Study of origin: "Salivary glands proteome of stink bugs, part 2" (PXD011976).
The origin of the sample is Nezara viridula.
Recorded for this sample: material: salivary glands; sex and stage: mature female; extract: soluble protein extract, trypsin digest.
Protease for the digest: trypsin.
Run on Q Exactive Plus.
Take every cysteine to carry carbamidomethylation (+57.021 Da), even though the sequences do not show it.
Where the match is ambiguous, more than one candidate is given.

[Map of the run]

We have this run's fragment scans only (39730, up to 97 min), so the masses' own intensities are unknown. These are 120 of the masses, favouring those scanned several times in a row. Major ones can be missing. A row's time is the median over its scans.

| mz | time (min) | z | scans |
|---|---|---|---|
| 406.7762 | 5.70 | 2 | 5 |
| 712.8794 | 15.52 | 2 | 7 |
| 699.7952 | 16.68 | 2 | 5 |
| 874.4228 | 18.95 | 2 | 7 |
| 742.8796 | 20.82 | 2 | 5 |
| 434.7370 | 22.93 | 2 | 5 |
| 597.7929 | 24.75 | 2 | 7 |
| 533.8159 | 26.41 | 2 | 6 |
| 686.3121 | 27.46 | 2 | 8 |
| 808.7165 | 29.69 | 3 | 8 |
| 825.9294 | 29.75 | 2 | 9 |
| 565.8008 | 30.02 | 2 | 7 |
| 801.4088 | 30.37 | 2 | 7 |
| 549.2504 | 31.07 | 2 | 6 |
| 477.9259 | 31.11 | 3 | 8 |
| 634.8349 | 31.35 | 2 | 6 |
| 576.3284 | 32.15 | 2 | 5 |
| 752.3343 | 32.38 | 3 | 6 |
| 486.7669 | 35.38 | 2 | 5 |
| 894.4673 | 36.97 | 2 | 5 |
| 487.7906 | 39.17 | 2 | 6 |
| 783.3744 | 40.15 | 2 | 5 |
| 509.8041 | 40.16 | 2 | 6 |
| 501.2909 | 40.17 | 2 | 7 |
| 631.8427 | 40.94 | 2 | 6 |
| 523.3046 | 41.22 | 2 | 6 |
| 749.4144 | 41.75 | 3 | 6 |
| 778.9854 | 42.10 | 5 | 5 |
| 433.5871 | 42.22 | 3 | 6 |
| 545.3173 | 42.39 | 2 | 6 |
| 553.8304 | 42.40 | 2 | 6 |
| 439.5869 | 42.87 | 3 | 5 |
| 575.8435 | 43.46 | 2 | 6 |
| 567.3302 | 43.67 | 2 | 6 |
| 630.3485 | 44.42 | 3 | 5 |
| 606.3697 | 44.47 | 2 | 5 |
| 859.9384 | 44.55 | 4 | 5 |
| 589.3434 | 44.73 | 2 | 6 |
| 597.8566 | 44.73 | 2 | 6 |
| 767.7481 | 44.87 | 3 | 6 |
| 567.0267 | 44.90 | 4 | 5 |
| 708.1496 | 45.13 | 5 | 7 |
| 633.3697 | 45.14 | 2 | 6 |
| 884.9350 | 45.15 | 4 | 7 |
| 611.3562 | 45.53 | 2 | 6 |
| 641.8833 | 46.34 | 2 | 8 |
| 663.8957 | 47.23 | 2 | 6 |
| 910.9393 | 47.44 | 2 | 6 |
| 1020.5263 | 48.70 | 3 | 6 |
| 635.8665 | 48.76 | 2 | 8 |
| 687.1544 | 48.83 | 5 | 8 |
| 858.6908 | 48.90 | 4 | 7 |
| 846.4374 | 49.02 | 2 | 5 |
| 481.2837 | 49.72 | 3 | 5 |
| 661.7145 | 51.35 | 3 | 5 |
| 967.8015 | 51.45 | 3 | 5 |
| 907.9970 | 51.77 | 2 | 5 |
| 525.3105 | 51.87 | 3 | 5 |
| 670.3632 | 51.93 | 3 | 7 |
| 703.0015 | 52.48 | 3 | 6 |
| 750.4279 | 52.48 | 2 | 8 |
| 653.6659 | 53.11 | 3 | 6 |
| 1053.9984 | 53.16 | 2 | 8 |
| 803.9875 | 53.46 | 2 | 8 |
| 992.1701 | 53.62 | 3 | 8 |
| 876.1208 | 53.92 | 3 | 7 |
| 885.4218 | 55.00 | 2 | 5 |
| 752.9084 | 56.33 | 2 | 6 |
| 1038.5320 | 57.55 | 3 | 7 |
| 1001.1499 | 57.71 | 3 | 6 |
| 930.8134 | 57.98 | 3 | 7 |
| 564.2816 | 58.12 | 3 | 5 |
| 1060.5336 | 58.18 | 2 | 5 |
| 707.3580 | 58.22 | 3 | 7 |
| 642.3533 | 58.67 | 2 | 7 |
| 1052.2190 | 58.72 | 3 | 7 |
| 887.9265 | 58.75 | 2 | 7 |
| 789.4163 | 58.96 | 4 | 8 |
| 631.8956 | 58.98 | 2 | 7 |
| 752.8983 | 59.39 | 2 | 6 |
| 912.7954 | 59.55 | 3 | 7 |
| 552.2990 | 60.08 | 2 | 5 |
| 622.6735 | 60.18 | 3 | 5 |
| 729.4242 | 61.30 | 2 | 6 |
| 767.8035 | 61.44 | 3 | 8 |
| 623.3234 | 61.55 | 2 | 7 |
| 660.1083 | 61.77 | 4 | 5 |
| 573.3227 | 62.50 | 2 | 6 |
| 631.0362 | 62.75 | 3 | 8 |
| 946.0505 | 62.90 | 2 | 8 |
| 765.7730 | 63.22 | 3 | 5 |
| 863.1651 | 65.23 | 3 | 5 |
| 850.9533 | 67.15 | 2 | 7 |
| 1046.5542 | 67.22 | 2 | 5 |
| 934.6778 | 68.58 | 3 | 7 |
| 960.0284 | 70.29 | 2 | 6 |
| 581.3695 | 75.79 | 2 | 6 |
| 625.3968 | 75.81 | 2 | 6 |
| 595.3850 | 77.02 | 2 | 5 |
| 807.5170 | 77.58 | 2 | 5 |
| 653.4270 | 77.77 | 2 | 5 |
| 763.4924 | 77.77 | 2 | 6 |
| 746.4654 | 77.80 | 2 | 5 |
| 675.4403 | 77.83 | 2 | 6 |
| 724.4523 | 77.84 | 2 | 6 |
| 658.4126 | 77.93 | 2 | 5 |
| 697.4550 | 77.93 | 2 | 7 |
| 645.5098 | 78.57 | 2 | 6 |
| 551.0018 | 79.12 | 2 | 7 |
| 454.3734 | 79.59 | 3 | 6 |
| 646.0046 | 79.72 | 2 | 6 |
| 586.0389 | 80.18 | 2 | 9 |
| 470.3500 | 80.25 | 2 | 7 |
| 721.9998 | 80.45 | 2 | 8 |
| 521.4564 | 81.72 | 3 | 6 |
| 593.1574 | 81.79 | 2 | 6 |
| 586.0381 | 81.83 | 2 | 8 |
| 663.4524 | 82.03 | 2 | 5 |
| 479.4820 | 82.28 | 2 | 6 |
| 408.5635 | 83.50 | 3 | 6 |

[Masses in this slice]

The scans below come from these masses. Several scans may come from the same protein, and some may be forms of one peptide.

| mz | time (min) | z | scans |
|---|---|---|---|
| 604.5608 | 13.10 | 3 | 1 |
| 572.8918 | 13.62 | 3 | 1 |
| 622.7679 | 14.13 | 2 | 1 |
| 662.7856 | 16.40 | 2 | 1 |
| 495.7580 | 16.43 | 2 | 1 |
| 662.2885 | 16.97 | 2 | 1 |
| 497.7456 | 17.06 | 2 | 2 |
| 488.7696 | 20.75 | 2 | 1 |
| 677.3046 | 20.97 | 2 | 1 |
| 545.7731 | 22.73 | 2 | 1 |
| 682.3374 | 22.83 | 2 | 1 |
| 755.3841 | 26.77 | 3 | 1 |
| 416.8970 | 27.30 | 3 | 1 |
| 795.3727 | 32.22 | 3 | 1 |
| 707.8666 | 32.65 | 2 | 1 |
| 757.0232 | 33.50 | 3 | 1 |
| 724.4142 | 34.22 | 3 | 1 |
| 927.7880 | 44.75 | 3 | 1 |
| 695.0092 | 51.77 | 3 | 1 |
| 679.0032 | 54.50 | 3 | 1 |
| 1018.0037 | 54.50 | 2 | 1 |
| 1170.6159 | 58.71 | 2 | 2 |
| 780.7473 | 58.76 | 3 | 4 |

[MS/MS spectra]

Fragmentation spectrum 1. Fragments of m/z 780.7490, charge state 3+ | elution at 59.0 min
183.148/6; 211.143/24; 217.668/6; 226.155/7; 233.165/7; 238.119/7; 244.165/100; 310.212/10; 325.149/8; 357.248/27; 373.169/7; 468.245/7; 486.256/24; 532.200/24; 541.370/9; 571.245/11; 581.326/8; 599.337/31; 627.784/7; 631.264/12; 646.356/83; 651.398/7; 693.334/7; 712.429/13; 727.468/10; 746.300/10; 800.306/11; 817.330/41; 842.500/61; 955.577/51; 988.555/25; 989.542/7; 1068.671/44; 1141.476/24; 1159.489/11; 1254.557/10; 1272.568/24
Call: SDSNQVDAPSASILIDSVALIPK
Estimated confidence: 99%
Ions assigned: {"internal IP-CO": 183.148, "internal IP": 211.143, "y_2-H2O": 226.155, "y_2": 244.165, "y_3": 357.248, "internal DSVA": 373.169, "b_5": 532.200, "y_5": 541.370, "b_6": 631.264, "y_7": 727.468, "b_7": 746.300, "b_8-NH3": 800.306, "b_8": 817.330, "y_8": 842.500, "y_9": 955.577, "y_10": 1068.671, "b_12-H2O": 1141.476, "b_12": 1159.489, "b_13-H2O": 1254.557, "b_13": 1272.568}

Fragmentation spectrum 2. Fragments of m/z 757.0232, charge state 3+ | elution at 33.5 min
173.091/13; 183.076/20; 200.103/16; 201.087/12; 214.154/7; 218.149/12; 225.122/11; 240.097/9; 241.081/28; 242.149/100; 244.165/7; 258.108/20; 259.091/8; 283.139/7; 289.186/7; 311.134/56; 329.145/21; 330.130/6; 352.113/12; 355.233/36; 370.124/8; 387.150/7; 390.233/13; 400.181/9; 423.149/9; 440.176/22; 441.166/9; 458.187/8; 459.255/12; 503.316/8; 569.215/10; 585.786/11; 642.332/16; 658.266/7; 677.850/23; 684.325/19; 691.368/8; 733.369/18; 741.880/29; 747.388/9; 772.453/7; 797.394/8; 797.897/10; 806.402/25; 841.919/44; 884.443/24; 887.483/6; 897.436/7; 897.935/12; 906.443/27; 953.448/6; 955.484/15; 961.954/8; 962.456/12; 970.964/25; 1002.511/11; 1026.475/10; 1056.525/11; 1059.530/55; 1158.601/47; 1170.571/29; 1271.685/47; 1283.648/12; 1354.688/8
Call: EAQEEAEQAINTAHEDITAAK
Estimated confidence: 99%
Ions assigned: {"a_2": 173.091, "b_2-H2O": 183.076, "internal AQ": 200.103, "b_2": 201.087, "y_2": 218.149, "internal QE-H2O": 240.097, "internal EE-H2O": 241.081, "internal QE": 258.108, "internal EE": 259.091, "y_3": 289.186, "b_3-H2O": 311.134, "b_3": 329.145, "internal EEA": 330.130, "internal QEE": 387.150, "y_4": 390.233, "internal AEQA": 400.181, "b_4-H2O": 440.176, "b_4-NH3": 441.166, "b_4": 458.187, "y_5": 503.316, "b_5-H2O": 569.215, "y_11++": 585.786, "y_12++": 642.332, "b_6": 658.266, "y_13++": 677.850, "y_14-NH3++": 733.369, "y_14++": 741.880, "y_7": 747.388, "y_15-H2O++": 797.394, "y_15-H2O++ M+1": 797.897, "y_15++": 806.402, "y_16++": 841.919, "y_8": 884.443, "y_17-H2O++": 897.436, "y_17-NH3++": 897.935, "y_17++": 906.443, "y_9": 955.484, "y_18-H2O++": 961.954, "y_18-NH3++": 962.456, "y_18++": 970.964, "y_10": 1056.525, "y_11": 1170.571, "y_12": 1283.648, "y_13": 1354.688}

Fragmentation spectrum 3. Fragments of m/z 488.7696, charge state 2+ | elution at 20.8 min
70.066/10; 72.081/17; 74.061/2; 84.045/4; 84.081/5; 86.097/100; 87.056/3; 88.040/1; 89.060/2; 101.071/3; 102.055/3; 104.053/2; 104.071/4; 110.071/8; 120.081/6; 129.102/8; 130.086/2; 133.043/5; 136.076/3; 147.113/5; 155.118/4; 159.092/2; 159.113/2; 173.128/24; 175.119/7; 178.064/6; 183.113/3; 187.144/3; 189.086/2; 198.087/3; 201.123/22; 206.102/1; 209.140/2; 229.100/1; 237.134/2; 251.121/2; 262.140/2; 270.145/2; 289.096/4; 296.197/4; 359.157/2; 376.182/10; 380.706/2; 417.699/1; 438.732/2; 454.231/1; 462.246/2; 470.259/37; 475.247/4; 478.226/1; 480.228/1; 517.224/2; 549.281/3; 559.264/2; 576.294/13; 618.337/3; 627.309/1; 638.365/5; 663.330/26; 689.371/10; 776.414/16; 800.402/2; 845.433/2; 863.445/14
Call: LSLSTVNDK
Estimated confidence: 99%
Ions assigned: {"imm(V)": 72.081, "imm(T)": 74.061, "imm(K-NH3)": 84.081, "imm(L/I)": 86.097, "imm(N)": 87.056, "imm(D)": 88.040, "y_1-H2O": 129.102, "y_1-NH3": 130.086, "y_1": 147.113, "a_2": 173.128, "b_2-H2O": 183.113, "internal ST": 189.086, "b_2": 201.123, "y_2": 262.140, "b_3-H2O": 296.197, "y_3-NH3": 359.157, "y_3": 376.182, "y_4": 475.247, "y_5": 576.294, "y_6": 663.330, "y_7": 776.414, "y_8-H2O": 845.433, "y_8": 863.445}

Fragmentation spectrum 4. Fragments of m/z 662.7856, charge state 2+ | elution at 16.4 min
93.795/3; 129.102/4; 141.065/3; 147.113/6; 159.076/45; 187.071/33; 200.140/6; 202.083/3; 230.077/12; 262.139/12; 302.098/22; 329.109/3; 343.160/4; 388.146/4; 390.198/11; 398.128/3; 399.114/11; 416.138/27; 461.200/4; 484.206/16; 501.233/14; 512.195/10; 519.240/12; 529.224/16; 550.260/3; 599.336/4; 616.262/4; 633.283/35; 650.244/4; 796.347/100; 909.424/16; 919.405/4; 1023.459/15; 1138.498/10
Call: DADNIYNEQDK
Estimated confidence: 99%
Ions assigned: {"y_1-H2O": 129.102, "y_1": 147.113, "a_2": 159.076, "b_2": 187.071, "internal DN-CO": 202.083, "internal DN": 230.077, "y_2": 262.139, "b_3": 302.098, "internal DNI": 343.160, "a_4": 388.146, "y_3": 390.198, "b_4-H2O": 398.128, "b_4-NH3": 399.114, "b_4": 416.138, "y_4-H2O": 501.233, "b_5-NH3": 512.195, "y_4": 519.240, "b_5": 529.224, "y_5-NH3": 616.262, "y_5": 633.283, "y_6": 796.347, "y_7": 909.424, "y_9": 1138.498}

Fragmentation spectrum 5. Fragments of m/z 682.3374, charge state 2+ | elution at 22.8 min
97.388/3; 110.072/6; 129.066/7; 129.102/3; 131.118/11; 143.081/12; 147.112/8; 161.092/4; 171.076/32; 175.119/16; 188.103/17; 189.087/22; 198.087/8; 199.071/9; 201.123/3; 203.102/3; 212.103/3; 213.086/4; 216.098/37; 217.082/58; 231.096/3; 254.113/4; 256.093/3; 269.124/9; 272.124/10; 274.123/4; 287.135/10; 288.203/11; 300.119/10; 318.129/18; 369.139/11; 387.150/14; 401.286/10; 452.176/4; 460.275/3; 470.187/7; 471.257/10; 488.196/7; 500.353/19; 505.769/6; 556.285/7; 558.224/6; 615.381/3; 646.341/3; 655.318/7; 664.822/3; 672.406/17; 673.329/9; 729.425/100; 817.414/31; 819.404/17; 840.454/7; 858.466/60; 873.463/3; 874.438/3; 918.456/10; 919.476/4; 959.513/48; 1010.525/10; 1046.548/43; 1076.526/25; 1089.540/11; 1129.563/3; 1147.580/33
Call: TDTSTEGGDVILR
Estimated confidence: 99%
Ions assigned: {"y_1": 175.119, "a_2": 189.087, "b_2-H2O": 199.071, "internal TE-CO": 203.102, "internal TE-H2O": 213.086, "b_2": 217.082, "internal TE": 231.096, "internal GDV": 272.124, "y_2": 288.203, "b_3-H2O": 300.119, "b_3": 318.129, "b_4-H2O": 387.150, "y_3": 401.286, "y_9-H2O++": 471.257, "b_5-H2O": 488.196, "y_4": 500.353, "y_5": 615.381, "y_6": 672.406, "precursor-H2O++": 673.329, "y_7": 729.425, "y_8-H2O": 840.454, "y_8": 858.466, "y_9": 959.513, "y_10": 1046.548}

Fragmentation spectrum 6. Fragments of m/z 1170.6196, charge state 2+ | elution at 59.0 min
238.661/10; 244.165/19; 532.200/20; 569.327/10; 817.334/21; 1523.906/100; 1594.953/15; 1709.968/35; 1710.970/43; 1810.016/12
The same neutral mass as scan 1, at another charge and at about the same time. Shared peaks include that scan's b_5, b_8 and y_2.
Call: SDSNQVDAPSASILIDSVALIPK
Estimated confidence: 60%
Ions assigned: {"y_2": 244.165, "b_5": 532.200, "internal PSASIL": 569.327, "b_8": 817.334, "y_15": 1523.906, "y_16": 1594.953, "y_17": 1709.968, "y_17 M+1": 1710.970}

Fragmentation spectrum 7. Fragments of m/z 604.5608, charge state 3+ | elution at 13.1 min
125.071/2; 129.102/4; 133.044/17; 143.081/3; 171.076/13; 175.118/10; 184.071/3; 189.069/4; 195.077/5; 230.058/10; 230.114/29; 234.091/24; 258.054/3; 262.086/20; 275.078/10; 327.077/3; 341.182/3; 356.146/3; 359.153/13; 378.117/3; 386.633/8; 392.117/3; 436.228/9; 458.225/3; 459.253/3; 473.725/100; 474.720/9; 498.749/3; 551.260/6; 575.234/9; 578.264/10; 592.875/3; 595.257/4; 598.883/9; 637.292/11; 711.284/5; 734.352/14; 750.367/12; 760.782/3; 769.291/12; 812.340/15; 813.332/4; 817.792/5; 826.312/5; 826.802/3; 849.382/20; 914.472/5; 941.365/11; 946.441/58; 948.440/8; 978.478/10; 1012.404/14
Call: CNCNNHAETCDFNR
Estimated confidence: 99%
Ions assigned: {"a_1": 133.044, "y_1": 175.118, "b_2-NH3": 258.054, "b_2": 275.078, "y_5++": 356.146, "b_6-NH3++": 392.117, "y_3": 436.228, "y_4": 551.260, "y_9++": 575.234, "precursor-NH3+++": 598.883, "y_5": 711.284, "y_12-NH3++": 760.782, "y_12++": 769.291, "y_6": 812.340, "y_13-NH3++": 817.792, "y_13++": 826.312, "y_7": 941.365, "y_8": 1012.404}

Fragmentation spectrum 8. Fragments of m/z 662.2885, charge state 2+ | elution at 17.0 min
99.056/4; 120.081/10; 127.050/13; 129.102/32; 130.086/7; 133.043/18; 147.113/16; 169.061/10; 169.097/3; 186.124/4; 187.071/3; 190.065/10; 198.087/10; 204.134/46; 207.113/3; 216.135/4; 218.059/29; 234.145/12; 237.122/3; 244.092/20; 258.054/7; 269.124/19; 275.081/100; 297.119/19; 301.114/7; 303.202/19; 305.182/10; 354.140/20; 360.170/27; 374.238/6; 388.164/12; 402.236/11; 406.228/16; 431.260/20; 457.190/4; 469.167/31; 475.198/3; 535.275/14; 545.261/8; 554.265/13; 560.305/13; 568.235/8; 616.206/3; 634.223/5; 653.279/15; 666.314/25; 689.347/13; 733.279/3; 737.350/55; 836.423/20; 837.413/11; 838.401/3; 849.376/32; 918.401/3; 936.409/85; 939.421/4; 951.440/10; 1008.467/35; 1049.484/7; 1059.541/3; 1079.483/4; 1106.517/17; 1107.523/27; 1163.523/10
Call: CGGLSCEEGAVGK
Estimated confidence: 99%
Ions assigned: {"y_1-H2O": 129.102, "y_1-NH3": 130.086, "a_1": 133.043, "y_1": 147.113, "internal EG-H2O": 169.061, "y_2-H2O": 186.124, "internal EG": 187.071, "a_2": 190.065, "y_2": 204.134, "b_2": 218.059, "b_3": 275.081, "y_3": 303.202, "a_4": 360.170, "y_4": 374.238, "b_4": 388.164, "y_5": 431.260, "b_5-H2O": 457.190, "b_5": 475.198, "y_6": 560.305, "precursor-H2O++": 653.279, "y_7": 689.347, "y_8": 849.376, "y_9-H2O": 918.401, "y_9": 936.409, "y_10": 1049.484, "y_11": 1106.517, "y_12": 1163.523}

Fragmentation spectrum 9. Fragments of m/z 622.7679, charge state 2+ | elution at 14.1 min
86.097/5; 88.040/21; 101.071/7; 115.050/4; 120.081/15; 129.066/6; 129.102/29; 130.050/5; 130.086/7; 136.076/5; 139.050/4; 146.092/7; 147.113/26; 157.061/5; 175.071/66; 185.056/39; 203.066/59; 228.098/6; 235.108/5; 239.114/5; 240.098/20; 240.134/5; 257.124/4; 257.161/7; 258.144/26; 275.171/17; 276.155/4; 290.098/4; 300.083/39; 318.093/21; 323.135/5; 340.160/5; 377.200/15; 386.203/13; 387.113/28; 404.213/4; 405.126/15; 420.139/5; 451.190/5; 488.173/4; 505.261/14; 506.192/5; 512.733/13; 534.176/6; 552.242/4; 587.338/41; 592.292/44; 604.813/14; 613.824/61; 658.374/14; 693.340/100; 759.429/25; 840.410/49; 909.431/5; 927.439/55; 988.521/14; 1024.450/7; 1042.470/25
Call: DSDSFTSTEQK
Estimated confidence: 99%
Ions assigned: {"a_1": 88.040, "imm(Q)": 101.071, "imm(F)": 120.081, "y_1-H2O": 129.102, "y_1-NH3": 130.086, "y_1": 147.113, "a_2": 175.071, "b_2-H2O": 185.056, "b_2": 203.066, "internal SF": 235.108, "y_2-H2O": 257.161, "y_2-NH3": 258.144, "y_2": 275.171, "a_3": 290.098, "b_3-H2O": 300.083, "b_3": 318.093, "y_3-H2O": 386.203, "b_4-H2O": 387.113, "y_3": 404.213, "b_4": 405.126, "y_4": 505.261, "y_9-H2O++": 512.733, "y_5": 592.292, "y_6": 693.340, "y_7": 840.410, "y_8-H2O": 909.431, "y_8": 927.439, "y_9-H2O": 1024.450, "y_9": 1042.470}
Likely interfering peptide: QQTQTAPLTEK/2 at m/z 622.83, with b_2 257.124, y_2 276.155, y_3 377.200, y_5 587.338, y_6 658.374, y_7 759.429

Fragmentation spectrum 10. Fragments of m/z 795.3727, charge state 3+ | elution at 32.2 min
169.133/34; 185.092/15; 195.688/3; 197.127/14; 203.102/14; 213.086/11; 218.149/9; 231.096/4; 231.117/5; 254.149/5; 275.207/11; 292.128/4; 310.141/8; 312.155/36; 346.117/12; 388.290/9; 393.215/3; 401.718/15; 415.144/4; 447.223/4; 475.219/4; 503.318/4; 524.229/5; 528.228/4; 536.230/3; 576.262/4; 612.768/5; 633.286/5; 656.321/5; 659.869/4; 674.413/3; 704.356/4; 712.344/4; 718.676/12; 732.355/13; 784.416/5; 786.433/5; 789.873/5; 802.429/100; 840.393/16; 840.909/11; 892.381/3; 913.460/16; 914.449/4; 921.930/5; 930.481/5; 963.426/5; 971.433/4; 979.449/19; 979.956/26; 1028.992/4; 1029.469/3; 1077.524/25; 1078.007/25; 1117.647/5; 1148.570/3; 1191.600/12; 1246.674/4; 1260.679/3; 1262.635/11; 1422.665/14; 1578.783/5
Call: ETPVDYTGVCANFQPSDDIKK
Estimated confidence: 99%
Ions assigned: {"internal PV-CO": 169.133, "internal PS": 185.092, "internal PV": 197.127, "a_2": 203.102, "b_2-H2O": 213.086, "b_2": 231.096, "y_2": 275.207, "b_3-H2O": 310.141, "internal PVD": 312.155, "internal CAN": 346.117, "y_3": 388.290, "y_7++": 401.718, "internal PSDD": 415.144, "internal PVDY": 475.219, "y_4": 503.318, "b_5-H2O": 524.229, "internal PSDDI": 528.228, "internal PVDYT": 576.262, "internal PVDYTG": 633.286, "internal PSDDIK": 656.321, "y_19+++": 718.676, "y_7-H2O": 784.416, "y_14++": 789.873, "y_7": 802.429, "y_15++": 840.393, "y_8-NH3": 913.460, "y_16++": 921.930, "y_8": 930.481, "y_17++": 979.449, "y_17++ M+1": 979.956, "y_18++": 1028.992, "y_19++": 1077.524, "y_10": 1191.600, "y_11": 1262.635, "y_12": 1422.665}

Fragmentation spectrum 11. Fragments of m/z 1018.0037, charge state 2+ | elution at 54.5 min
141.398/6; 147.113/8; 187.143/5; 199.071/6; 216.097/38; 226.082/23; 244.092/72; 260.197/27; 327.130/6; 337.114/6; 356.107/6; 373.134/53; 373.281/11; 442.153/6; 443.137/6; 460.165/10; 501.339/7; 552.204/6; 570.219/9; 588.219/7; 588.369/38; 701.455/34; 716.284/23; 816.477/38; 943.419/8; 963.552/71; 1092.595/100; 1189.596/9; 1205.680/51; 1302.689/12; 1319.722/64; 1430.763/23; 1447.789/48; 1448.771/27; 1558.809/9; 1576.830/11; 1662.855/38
Call: NEESQQNLEFDLSQILK
Estimated confidence: 99%
Ions assigned: {"y_1": 147.113, "a_2": 216.097, "b_2-H2O": 226.082, "b_2": 244.092, "y_2": 260.197, "b_3-NH3": 356.107, "b_3": 373.134, "y_3": 373.281, "b_4-H2O": 442.153, "b_4-NH3": 443.137, "b_4": 460.165, "y_4": 501.339, "b_5-H2O": 570.219, "b_5": 588.219, "y_5": 588.369, "y_6": 701.455, "b_6": 716.284, "y_7": 816.477, "b_8": 943.419, "y_8": 963.552, "y_9": 1092.595, "y_10": 1205.680, "y_11-NH3": 1302.689, "y_11": 1319.722, "y_12-NH3": 1430.763, "y_12": 1447.789, "y_13-NH3": 1558.809, "y_14": 1662.855}

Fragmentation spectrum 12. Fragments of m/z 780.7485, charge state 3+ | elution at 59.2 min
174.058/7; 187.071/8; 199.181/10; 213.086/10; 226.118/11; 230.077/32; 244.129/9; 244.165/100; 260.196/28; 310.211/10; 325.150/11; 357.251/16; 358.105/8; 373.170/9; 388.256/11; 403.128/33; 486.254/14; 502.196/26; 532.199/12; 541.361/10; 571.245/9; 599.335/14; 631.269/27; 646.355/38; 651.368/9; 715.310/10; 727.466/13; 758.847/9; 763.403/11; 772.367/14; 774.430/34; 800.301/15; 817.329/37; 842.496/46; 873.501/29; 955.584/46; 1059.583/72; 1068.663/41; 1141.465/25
Same precursor as scan 1 and at about the same time. Recurring here: that scan's b_8, y_2, y_3, y_5, y_7, y_8, y_9 and y_10.
Call: SDSNQVDAPSASILIDSVALIPK
Estimated confidence: 90%
Ions assigned: {"internal DA": 187.071, "y_2": 244.165, "y_3": 357.251, "internal DSVA": 373.170, "b_5": 532.199, "y_5": 541.361, "b_6": 631.269, "y_7": 727.466, "b_8-NH3": 800.301, "b_8": 817.329, "y_8": 842.496, "y_9": 955.584, "y_10": 1068.663, "b_12-H2O": 1141.465}

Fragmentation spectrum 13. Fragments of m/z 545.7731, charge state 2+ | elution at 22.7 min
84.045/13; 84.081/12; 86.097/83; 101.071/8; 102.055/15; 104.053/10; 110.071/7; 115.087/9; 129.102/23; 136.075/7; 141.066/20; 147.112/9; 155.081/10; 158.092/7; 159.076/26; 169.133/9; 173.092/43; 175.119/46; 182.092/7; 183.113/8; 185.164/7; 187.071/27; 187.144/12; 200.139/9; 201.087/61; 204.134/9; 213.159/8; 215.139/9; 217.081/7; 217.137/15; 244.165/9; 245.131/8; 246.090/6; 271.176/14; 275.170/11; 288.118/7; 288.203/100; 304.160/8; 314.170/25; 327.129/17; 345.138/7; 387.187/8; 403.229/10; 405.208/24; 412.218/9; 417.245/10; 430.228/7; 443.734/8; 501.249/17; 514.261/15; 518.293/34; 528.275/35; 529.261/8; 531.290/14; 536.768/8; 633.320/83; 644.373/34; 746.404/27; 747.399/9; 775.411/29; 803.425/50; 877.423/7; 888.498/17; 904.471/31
Call: ADTGLDLTER
Estimated confidence: 99%
Ions assigned: {"imm(E-H2O)": 84.045, "imm(L/I)": 86.097, "imm(E)": 102.055, "y_1-NH3": 158.092, "a_2": 159.076, "y_1": 175.119, "b_2": 187.071, "internal LT-CO": 187.144, "internal LT": 215.139, "internal DT": 217.081, "b_3": 288.118, "y_2": 304.160, "b_4-H2O": 327.129, "b_4": 345.138, "internal DTGL": 387.187, "y_3": 405.208, "y_8-H2O++": 443.734, "y_9-H2O++": 501.249, "y_4": 518.293, "precursor-H2O++": 536.768, "y_5": 633.320, "y_6": 746.404, "y_7": 803.425, "y_8": 904.471}
Likely interfering peptide: AELMLQQAGK/2 at m/z 544.79, with y_1 147.112, b_2 201.087, y_2 204.134, y_3 275.170, b_3 314.170, y_4 403.229, y_5 531.290, y_6 644.373, y_7 775.411, y_8 888.498

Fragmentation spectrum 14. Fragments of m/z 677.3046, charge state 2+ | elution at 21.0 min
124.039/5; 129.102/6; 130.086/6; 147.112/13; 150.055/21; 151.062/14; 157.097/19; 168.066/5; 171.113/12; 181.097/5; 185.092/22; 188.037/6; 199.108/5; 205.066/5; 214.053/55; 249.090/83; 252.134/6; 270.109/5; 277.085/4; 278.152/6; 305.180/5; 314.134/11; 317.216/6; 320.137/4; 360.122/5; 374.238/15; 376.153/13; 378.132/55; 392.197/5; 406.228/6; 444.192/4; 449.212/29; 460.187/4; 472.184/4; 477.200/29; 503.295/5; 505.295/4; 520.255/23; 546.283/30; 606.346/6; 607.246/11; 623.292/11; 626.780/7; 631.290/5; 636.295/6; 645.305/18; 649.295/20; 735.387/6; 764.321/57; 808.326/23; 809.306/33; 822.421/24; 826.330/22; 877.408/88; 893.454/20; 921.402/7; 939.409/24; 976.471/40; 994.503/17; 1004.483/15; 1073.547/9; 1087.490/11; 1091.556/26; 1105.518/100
Call: TM[+15.9949]EVIDEAGNMK
Estimated confidence: 99%
Ions assigned: {"y_1-H2O": 129.102, "y_1-NH3": 130.086, "y_1": 147.112, "b_2-CH4SO": 185.092, "b_2": 249.090, "internal M[+15.9949]E": 277.085, "y_2": 278.152, "b_3-CH4SO": 314.134, "b_3-H2O": 360.122, "internal M[+15.9949]EV": 376.153, "b_3": 378.132, "y_3": 392.197, "y_4": 449.212, "b_4": 477.200, "y_5": 520.255, "y_11++": 626.780, "y_6-H2O": 631.290, "precursor-CH4SO++": 645.305, "y_6": 649.295, "y_7": 764.321, "y_8": 877.408, "y_9": 976.471, "y_10": 1105.518}

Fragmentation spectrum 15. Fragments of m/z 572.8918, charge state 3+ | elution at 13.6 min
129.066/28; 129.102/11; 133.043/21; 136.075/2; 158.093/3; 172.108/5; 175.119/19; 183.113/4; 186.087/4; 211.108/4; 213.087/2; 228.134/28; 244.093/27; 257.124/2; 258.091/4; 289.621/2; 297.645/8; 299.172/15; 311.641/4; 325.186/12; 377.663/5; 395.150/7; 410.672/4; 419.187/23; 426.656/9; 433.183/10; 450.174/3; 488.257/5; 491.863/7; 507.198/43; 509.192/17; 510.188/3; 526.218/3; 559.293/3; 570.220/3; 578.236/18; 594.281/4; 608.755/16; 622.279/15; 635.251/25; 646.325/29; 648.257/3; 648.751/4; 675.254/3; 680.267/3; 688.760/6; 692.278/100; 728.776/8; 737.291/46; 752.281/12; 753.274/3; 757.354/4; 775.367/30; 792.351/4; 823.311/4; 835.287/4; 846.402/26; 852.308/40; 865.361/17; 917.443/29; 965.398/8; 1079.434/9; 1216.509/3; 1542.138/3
Call: AGDPCHNLCGGAGCDR
Estimated confidence: 99%
Ions assigned: {"b_2": 129.066, "imm(C(cam))": 133.043, "y_1-NH3": 158.093, "y_1": 175.119, "internal GGA": 186.087, "internal DP": 213.087, "internal NL": 228.134, "b_3": 244.093, "internal PC": 258.091, "y_5++": 289.621, "internal PCH": 395.150, "y_8++": 426.656, "b_8++": 433.183, "y_3": 450.174, "y_13+++": 491.863, "y_4": 507.198, "internal PCHN": 509.192, "b_11++": 570.220, "y_5": 578.236, "y_11++": 608.755, "internal PCHNL": 622.279, "y_6": 635.251, "y_7-NH3": 675.254, "y_12++": 688.760, "y_7": 692.278, "y_13-NH3++": 728.776, "y_13++": 737.291, "b_7": 752.281, "y_15++": 823.311, "y_8-NH3": 835.287, "y_8": 852.308, "b_8": 865.361, "y_9": 965.398, "y_10": 1079.434, "y_11": 1216.509}

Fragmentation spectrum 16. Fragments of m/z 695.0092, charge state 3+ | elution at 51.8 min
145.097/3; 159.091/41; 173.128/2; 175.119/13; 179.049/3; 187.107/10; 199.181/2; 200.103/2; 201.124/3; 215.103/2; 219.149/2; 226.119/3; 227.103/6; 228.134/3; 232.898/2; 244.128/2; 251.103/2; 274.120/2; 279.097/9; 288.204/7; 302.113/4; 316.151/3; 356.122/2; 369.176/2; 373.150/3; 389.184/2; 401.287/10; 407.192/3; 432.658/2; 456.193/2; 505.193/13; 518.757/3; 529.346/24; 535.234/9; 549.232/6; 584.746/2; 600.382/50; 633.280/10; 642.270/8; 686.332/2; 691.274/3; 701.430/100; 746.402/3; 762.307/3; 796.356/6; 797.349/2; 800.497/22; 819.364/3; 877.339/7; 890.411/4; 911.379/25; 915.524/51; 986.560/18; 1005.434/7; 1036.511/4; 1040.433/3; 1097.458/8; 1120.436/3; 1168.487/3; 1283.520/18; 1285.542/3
Call: YDKPEYDWADVTAQLLR
Estimated confidence: 99%
Ions assigned: {"imm(W)": 159.091, "internal VT-CO": 173.128, "y_1": 175.119, "internal DV-CO": 187.107, "internal AQ": 200.103, "internal VT": 201.124, "internal DV": 215.103, "internal PE": 227.103, "internal DK": 244.128, "a_2": 251.103, "internal DW-CO": 274.120, "b_2": 279.097, "y_2": 288.204, "internal DW": 302.113, "internal DVT": 316.151, "internal DWA": 373.150, "b_3-H2O": 389.184, "y_3": 401.287, "b_3": 407.192, "b_7++": 456.193, "internal PEYD": 505.193, "y_4": 529.346, "b_8++": 549.232, "b_9++": 584.746, "y_5": 600.382, "b_10++": 642.270, "internal PEYDW": 691.274, "y_6": 701.430, "internal PEYDWA": 762.307, "b_6": 796.356, "y_7": 800.497, "b_7": 911.379, "y_8": 915.524, "y_9": 986.560, "b_8": 1097.458, "b_9": 1168.487, "b_10": 1283.520}

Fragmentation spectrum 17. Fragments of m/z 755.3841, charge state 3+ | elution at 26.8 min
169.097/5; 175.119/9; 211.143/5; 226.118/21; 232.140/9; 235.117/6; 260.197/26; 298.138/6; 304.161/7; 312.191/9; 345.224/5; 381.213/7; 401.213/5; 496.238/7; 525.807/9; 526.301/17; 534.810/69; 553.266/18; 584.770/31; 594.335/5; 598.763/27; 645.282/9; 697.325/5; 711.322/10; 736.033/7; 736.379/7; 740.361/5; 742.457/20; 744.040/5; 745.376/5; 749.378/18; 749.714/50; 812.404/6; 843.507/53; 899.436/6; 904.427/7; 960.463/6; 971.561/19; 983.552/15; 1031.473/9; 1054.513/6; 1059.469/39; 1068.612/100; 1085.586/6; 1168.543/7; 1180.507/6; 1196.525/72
Call: RPICEVGSCHPQTGNLLIGR
Estimated confidence: 99%
Ions assigned: {"y_1": 175.119, "internal PI": 211.143, "internal PQ": 226.118, "y_2": 232.140, "internal HP": 235.117, "y_3": 345.224, "y_10-H2O++": 525.807, "y_10-NH3++": 526.301, "y_10++": 534.810, "y_11-H2O++": 594.335, "b_10++": 598.763, "b_12++": 711.322, "y_7": 742.457, "precursor-H2O+++": 749.378, "precursor-NH3+++": 749.714, "b_7": 812.404, "y_8": 843.507, "b_8": 899.436, "b_17++": 960.463, "y_9": 971.561, "a_9": 1031.473, "y_19++": 1054.513, "b_9": 1059.469, "y_10": 1068.612, "b_10": 1196.525}

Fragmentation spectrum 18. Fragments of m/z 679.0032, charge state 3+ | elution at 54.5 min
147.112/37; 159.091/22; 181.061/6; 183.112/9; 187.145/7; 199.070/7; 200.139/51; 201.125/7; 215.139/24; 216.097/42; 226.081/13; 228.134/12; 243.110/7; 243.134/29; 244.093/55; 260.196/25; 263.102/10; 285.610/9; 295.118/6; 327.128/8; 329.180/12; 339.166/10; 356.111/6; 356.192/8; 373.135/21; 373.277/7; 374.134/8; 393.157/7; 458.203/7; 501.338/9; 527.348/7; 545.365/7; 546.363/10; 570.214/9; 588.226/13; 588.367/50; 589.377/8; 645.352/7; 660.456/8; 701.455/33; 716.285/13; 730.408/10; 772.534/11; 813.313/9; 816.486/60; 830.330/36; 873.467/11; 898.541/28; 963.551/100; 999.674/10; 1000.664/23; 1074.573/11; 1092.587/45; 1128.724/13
Same neutral mass as scan 11, at another charge and at about the same time. Shared peaks include scan 11's y_2, y_3, y_4, y_5, y_6, y_7, y_8 and y_9.
Call: NEESQQNLEFDLSQILK
Estimated confidence: 99%
Ions assigned: {"y_1": 147.112, "internal LS-H2O": 183.112, "y_3++": 187.145, "internal NL-CO": 200.139, "internal LS": 201.125, "internal LE-CO": 215.139, "a_2": 216.097, "b_2-H2O": 226.081, "internal NL": 228.134, "internal QN": 243.110, "internal LE": 243.134, "b_2": 244.093, "y_2": 260.196, "internal FD": 263.102, "internal LSQ": 329.180, "b_3-NH3": 356.111, "internal QNL": 356.192, "b_3": 373.135, "y_3": 373.277, "y_4": 501.338, "b_5-H2O": 570.214, "b_5": 588.226, "y_5": 588.367, "y_6": 701.455, "b_6": 716.285, "b_7-NH3": 813.313, "y_7": 816.486, "b_7": 830.330, "y_8": 963.551, "y_9-H2O": 1074.573, "y_9": 1092.587}

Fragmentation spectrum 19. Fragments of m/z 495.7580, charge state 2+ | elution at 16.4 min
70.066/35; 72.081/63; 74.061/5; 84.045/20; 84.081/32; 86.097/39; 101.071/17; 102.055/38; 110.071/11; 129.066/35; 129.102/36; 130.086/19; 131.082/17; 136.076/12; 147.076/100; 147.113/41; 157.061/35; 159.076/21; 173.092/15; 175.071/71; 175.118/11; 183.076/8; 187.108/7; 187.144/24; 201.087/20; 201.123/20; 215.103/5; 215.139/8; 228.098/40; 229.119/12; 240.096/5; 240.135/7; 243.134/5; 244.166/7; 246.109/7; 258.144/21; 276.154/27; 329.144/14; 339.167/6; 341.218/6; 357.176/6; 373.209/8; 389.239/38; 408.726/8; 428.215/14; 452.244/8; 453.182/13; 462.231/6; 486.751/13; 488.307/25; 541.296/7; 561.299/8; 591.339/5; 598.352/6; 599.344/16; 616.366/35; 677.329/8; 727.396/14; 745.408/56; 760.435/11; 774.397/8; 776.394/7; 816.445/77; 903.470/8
Call: SSAEQVLEK
Estimated confidence: 99%
Ions assigned: {"imm(V)": 72.081, "imm(E-H2O)": 84.045, "imm(K-NH3)": 84.081, "imm(L/I)": 86.097, "imm(Q)": 101.071, "imm(E)": 102.055, "y_1-H2O": 129.102, "y_1-NH3": 130.086, "internal SA-CO": 131.082, "a_2": 147.076, "y_1": 147.113, "b_2-H2O": 157.061, "internal SA": 159.076, "internal AE-CO": 173.092, "b_2": 175.071, "internal AE-H2O": 183.076, "internal AE": 201.087, "internal LE-CO": 215.139, "b_3-H2O": 228.098, "internal LE": 243.134, "b_3": 246.109, "y_2-H2O": 258.144, "y_2": 276.154, "internal AEQ": 329.144, "internal EQV-H2O": 339.167, "internal QVL": 341.218, "internal EQV": 357.176, "y_6++": 373.209, "y_3": 389.239, "y_7++": 408.726, "internal AEQV": 428.215, "y_8++": 452.244, "precursor-H2O++": 486.751, "y_4": 488.307, "y_5-H2O": 598.352, "y_5-NH3": 599.344, "y_5": 616.366, "y_6-H2O": 727.396, "y_6": 745.408, "y_7": 816.445, "y_8": 903.470}

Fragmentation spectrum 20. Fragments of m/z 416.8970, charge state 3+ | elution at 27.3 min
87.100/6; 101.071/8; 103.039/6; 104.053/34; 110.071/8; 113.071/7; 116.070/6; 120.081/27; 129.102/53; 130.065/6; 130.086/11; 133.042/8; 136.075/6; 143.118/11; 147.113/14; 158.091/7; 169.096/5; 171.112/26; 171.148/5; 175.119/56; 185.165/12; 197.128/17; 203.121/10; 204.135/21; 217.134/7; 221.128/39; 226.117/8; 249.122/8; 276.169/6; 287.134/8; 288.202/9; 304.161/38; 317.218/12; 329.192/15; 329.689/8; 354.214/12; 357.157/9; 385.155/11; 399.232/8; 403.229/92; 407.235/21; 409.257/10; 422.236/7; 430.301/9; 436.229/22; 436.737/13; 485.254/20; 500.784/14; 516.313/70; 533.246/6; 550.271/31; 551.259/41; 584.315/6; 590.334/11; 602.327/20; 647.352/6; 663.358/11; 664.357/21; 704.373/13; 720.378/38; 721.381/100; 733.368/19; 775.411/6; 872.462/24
Call: TFKPAGMLVER
Estimated confidence: 99%
Ions assigned: {"imm(M)": 104.053, "imm(F)": 120.081, "y_1-NH3": 158.091, "internal PA": 169.096, "y_1": 175.119, "a_2": 221.128, "internal PAG": 226.117, "b_2": 249.122, "internal FK": 276.169, "y_2-NH3": 287.134, "y_2": 304.161, "internal KPAG": 354.214, "internal PAGM": 357.157, "y_3": 403.229, "y_8++": 436.737, "y_9++": 500.784, "y_4": 516.313, "b_6-H2O": 584.315, "b_6": 602.327, "y_5": 647.352, "y_6": 704.373, "b_7": 733.368, "y_7": 775.411, "y_8": 872.462}
Likely interfering peptide: IGINGFGR/2 at m/z 417.23, with b_2 171.112, y_4 436.229, y_5 550.271, y_6 663.358, y_7 720.378

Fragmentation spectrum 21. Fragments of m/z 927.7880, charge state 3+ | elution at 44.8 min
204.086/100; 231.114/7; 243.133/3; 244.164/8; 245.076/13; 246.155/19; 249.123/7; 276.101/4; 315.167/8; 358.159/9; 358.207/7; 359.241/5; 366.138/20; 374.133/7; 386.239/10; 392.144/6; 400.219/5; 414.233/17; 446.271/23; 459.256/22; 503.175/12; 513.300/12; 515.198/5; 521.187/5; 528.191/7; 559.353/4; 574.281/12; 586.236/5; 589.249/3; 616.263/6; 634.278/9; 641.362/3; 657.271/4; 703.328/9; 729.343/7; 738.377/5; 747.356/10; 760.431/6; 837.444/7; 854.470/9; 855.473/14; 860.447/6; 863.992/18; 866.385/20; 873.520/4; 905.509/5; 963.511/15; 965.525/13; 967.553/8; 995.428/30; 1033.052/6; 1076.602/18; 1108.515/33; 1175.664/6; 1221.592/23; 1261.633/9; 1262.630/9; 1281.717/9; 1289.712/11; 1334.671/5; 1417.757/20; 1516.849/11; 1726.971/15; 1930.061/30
Call: LSNVVQNVISN[+1054.3700]ISIAR
Estimated confidence: 90%
Ions assigned: {"ox HexNAc": 204.086, "y_2": 246.155, "b_3": 315.167, "y_3": 359.241, "ox HexHexNAc": 366.138, "a_4": 386.239, "internal SNVV": 400.219, "b_4": 414.233, "y_4": 446.271, "b_5": 513.300, "ox Hex2HexNAc": 528.191, "y_5": 559.353, "b_6": 641.362, "b_7-NH3": 738.377, "y_7": 760.431, "b_8-NH3": 837.444, "b_8": 854.470, "Y0++": 863.992, "y_8": 873.520, "Y1++": 965.525, "b_9": 967.553, "b_12": 1281.717, "Y0": 1726.971, "Y1": 1930.061}

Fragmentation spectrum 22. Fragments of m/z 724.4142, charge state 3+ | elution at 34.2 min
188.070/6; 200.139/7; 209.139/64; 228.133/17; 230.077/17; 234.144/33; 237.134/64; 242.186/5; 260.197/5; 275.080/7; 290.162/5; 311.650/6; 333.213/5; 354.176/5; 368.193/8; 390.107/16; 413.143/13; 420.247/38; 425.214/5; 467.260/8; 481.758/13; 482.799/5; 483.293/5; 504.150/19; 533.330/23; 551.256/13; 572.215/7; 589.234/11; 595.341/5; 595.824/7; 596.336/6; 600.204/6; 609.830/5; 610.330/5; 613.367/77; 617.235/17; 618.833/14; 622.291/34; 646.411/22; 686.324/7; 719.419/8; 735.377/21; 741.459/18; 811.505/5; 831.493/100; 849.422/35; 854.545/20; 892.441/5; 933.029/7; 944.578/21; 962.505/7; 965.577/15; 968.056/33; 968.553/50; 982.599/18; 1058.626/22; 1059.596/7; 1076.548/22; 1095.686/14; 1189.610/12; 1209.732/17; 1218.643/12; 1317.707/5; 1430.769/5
Call: HVANEALNLNIQLKPQQIK
Estimated confidence: 99%
Ions assigned: {"internal LN-CO": 200.139, "a_2": 209.139, "internal LN": 228.133, "b_2": 237.134, "y_2-H2O": 242.186, "y_2": 260.197, "b_3-H2O": 290.162, "b_6++": 311.650, "internal PQQ": 354.176, "b_7++": 368.193, "b_8++": 425.214, "internal PQQI": 467.260, "b_9++": 481.758, "y_8-NH3++": 483.293, "b_5": 551.256, "y_5-NH3": 596.336, "y_5": 613.367, "b_6": 622.291, "b_7": 735.377, "y_6": 741.459, "b_8": 849.422, "y_7": 854.545, "b_9": 962.505, "y_8-NH3": 965.577, "y_17++": 968.056, "y_17++ M+1": 968.553, "y_8": 982.599, "b_10": 1076.548, "y_9": 1095.686, "y_10": 1209.732, "b_13": 1430.769}

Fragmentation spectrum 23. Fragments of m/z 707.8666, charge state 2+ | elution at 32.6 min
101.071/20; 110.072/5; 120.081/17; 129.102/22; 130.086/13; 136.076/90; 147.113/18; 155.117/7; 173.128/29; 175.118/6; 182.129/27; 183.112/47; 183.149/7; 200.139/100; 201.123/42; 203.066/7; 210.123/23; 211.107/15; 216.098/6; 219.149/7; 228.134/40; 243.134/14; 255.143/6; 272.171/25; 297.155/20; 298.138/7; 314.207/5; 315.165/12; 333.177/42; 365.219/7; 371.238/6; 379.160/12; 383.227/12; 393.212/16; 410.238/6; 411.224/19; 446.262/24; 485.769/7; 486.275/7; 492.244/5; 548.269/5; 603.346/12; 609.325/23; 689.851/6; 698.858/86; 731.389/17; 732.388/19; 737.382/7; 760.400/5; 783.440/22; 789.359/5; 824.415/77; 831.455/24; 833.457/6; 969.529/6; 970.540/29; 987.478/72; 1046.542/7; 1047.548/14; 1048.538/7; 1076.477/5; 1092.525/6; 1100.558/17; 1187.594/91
Call: QVSLYSQYIGEK
Estimated confidence: 99%
Ions assigned: {"a_1": 101.071, "y_1-H2O": 129.102, "y_1-NH3": 130.086, "imm(Y)": 136.076, "y_1": 147.113, "internal SL-CO": 173.128, "internal SL-H2O": 183.112, "a_2": 200.139, "internal SL": 201.123, "b_2-H2O": 210.123, "b_2-NH3": 211.107, "internal SQ": 216.098, "b_2": 228.134, "b_3-H2O": 297.155, "b_3-NH3": 298.138, "b_3": 315.165, "y_3": 333.177, "internal YSQ": 379.160, "b_4-H2O": 410.238, "b_4-NH3": 411.224, "y_4": 446.262, "internal LYSQ": 492.244, "y_5": 609.325, "precursor-H2O++": 698.858, "y_6": 737.382, "y_7": 824.415, "y_8": 987.478, "y_9": 1100.558, "y_10": 1187.594}

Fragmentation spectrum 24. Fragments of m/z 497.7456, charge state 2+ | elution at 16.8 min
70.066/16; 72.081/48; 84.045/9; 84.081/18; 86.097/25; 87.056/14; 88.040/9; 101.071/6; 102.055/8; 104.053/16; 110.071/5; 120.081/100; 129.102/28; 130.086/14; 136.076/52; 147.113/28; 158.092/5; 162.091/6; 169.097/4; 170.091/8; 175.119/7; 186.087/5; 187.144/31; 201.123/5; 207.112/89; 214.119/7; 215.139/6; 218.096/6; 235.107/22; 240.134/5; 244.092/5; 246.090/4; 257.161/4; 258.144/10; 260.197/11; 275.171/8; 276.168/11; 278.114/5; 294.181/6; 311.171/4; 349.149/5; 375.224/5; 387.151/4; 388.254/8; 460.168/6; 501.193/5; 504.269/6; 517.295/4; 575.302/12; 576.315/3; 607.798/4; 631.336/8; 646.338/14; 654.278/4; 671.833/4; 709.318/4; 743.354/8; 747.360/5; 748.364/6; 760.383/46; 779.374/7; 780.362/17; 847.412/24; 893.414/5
Call: AYNAAEDIK
Estimated confidence: 99%
Ions assigned: {"imm(E-H2O)": 84.045, "imm(K-NH3)": 84.081, "imm(L/I)": 86.097, "imm(N)": 87.056, "imm(D)": 88.040, "imm(E)": 102.055, "y_1-H2O": 129.102, "y_1-NH3": 130.086, "imm(Y)": 136.076, "y_1": 147.113, "a_2": 207.112, "b_2": 235.107, "y_2": 260.197, "b_3": 349.149, "y_3": 375.224, "internal AAED": 387.151, "y_4": 504.269, "y_5": 575.302, "y_6": 646.338, "y_7-NH3": 743.354, "y_7": 760.383}

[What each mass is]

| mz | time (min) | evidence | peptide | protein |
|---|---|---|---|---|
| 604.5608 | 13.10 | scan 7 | CNCNNHAETCDFNR | Laminin subunit beta-1 (A0A9P0H486) |
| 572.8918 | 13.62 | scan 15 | AGDPCHNLCGGAGCDR | Laminin subunit beta-1 (A0A9P0H486) |
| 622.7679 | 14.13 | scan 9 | DSDSFTSTEQK | Laminin subunit beta-1 (A0A9P0H486) |
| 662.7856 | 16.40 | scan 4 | DADNIYNEQDK | Laminin subunit beta-1 (A0A9P0H486) |
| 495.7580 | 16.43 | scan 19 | SSAEQVLEK | Laminin subunit beta-1 (A0A9P0H486) |
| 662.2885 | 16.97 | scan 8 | CGGLSCEEGAVGK | Laminin subunit beta-1 (A0A9P0H486) |
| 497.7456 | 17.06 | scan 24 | AYNAAEDIK | Laminin subunit beta-1 (A0A9P0H486) |
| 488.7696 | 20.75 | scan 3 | LSLSTVNDK | Laminin subunit beta-1 (A0A9P0H486) |
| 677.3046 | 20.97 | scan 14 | TM[+15.9949]EVIDEAGNMK | Laminin subunit beta-1 (A0A9P0H486) |
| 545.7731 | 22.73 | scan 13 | ADTGLDLTER | Laminin subunit beta-1 (A0A9P0H486) |
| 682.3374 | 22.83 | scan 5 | TDTSTEGGDVILR | Laminin subunit beta-1 (A0A9P0H486) |
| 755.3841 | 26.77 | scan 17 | RPICEVGSCHPQTGNLLIGR | Laminin subunit beta-1 (A0A9P0H486) |
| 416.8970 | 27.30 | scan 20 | TFKPAGMLVER | Laminin subunit beta-1 (A0A9P0H486) |
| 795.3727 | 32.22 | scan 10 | ETPVDYTGVCANFQPSDDIKK | Laminin subunit beta-1 (A0A9P0H486) |
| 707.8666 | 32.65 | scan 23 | QVSLYSQYIGEK | Laminin subunit beta-1 (A0A9P0H486) |
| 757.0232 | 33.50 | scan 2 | EAQEEAEQAINTAHEDITAAK | Laminin subunit beta-1 (A0A9P0H486) |
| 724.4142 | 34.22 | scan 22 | HVANEALNLNIQLKPQQIK | Laminin subunit beta-1 (A0A9P0H486) |
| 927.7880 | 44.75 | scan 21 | LSNVVQNVISN[+1054.3700]ISIAR | Laminin subunit beta-1 (A0A9P0H486) |
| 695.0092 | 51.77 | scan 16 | YDKPEYDWADVTAQLLR | Laminin subunit beta-1 (A0A9P0H486) |
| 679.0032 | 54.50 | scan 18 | NEESQQNLEFDLSQILK | Laminin subunit beta-1 (A0A9P0H486) |
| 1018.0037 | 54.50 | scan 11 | NEESQQNLEFDLSQILK | Laminin subunit beta-1 (A0A9P0H486) |
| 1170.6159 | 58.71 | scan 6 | SDSNQVDAPSASILIDSVALIPK (uncertain) | Laminin subunit beta-1 (A0A9P0H486), if the peptide is right |
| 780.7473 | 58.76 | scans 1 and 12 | SDSNQVDAPSASILIDSVALIPK | Laminin subunit beta-1 (A0A9P0H486) |

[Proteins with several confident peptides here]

- Scans 1, 2, 3, 4, 5, 7, 8, 9, 10, 11, 12, 13, 14, 15, 16, 17, 18, 19, 20, 21, 22, 23 and 24: 21 peptides of Laminin subunit beta-1 (NEZAVI_LOCUS4584, A0A9P0H486). These scans cover residues 19-38, 132-142, 187-199, 327-340, 605-642, 674-696, 1173-1184, 1245-1269, 1337-1364, 1377-1415, 1451-1459, 1492-1510, 1552-1560, 1573-1593, 1710-1720 and 1735-1746 of its 1755 residues. Scan 6 may belong here too.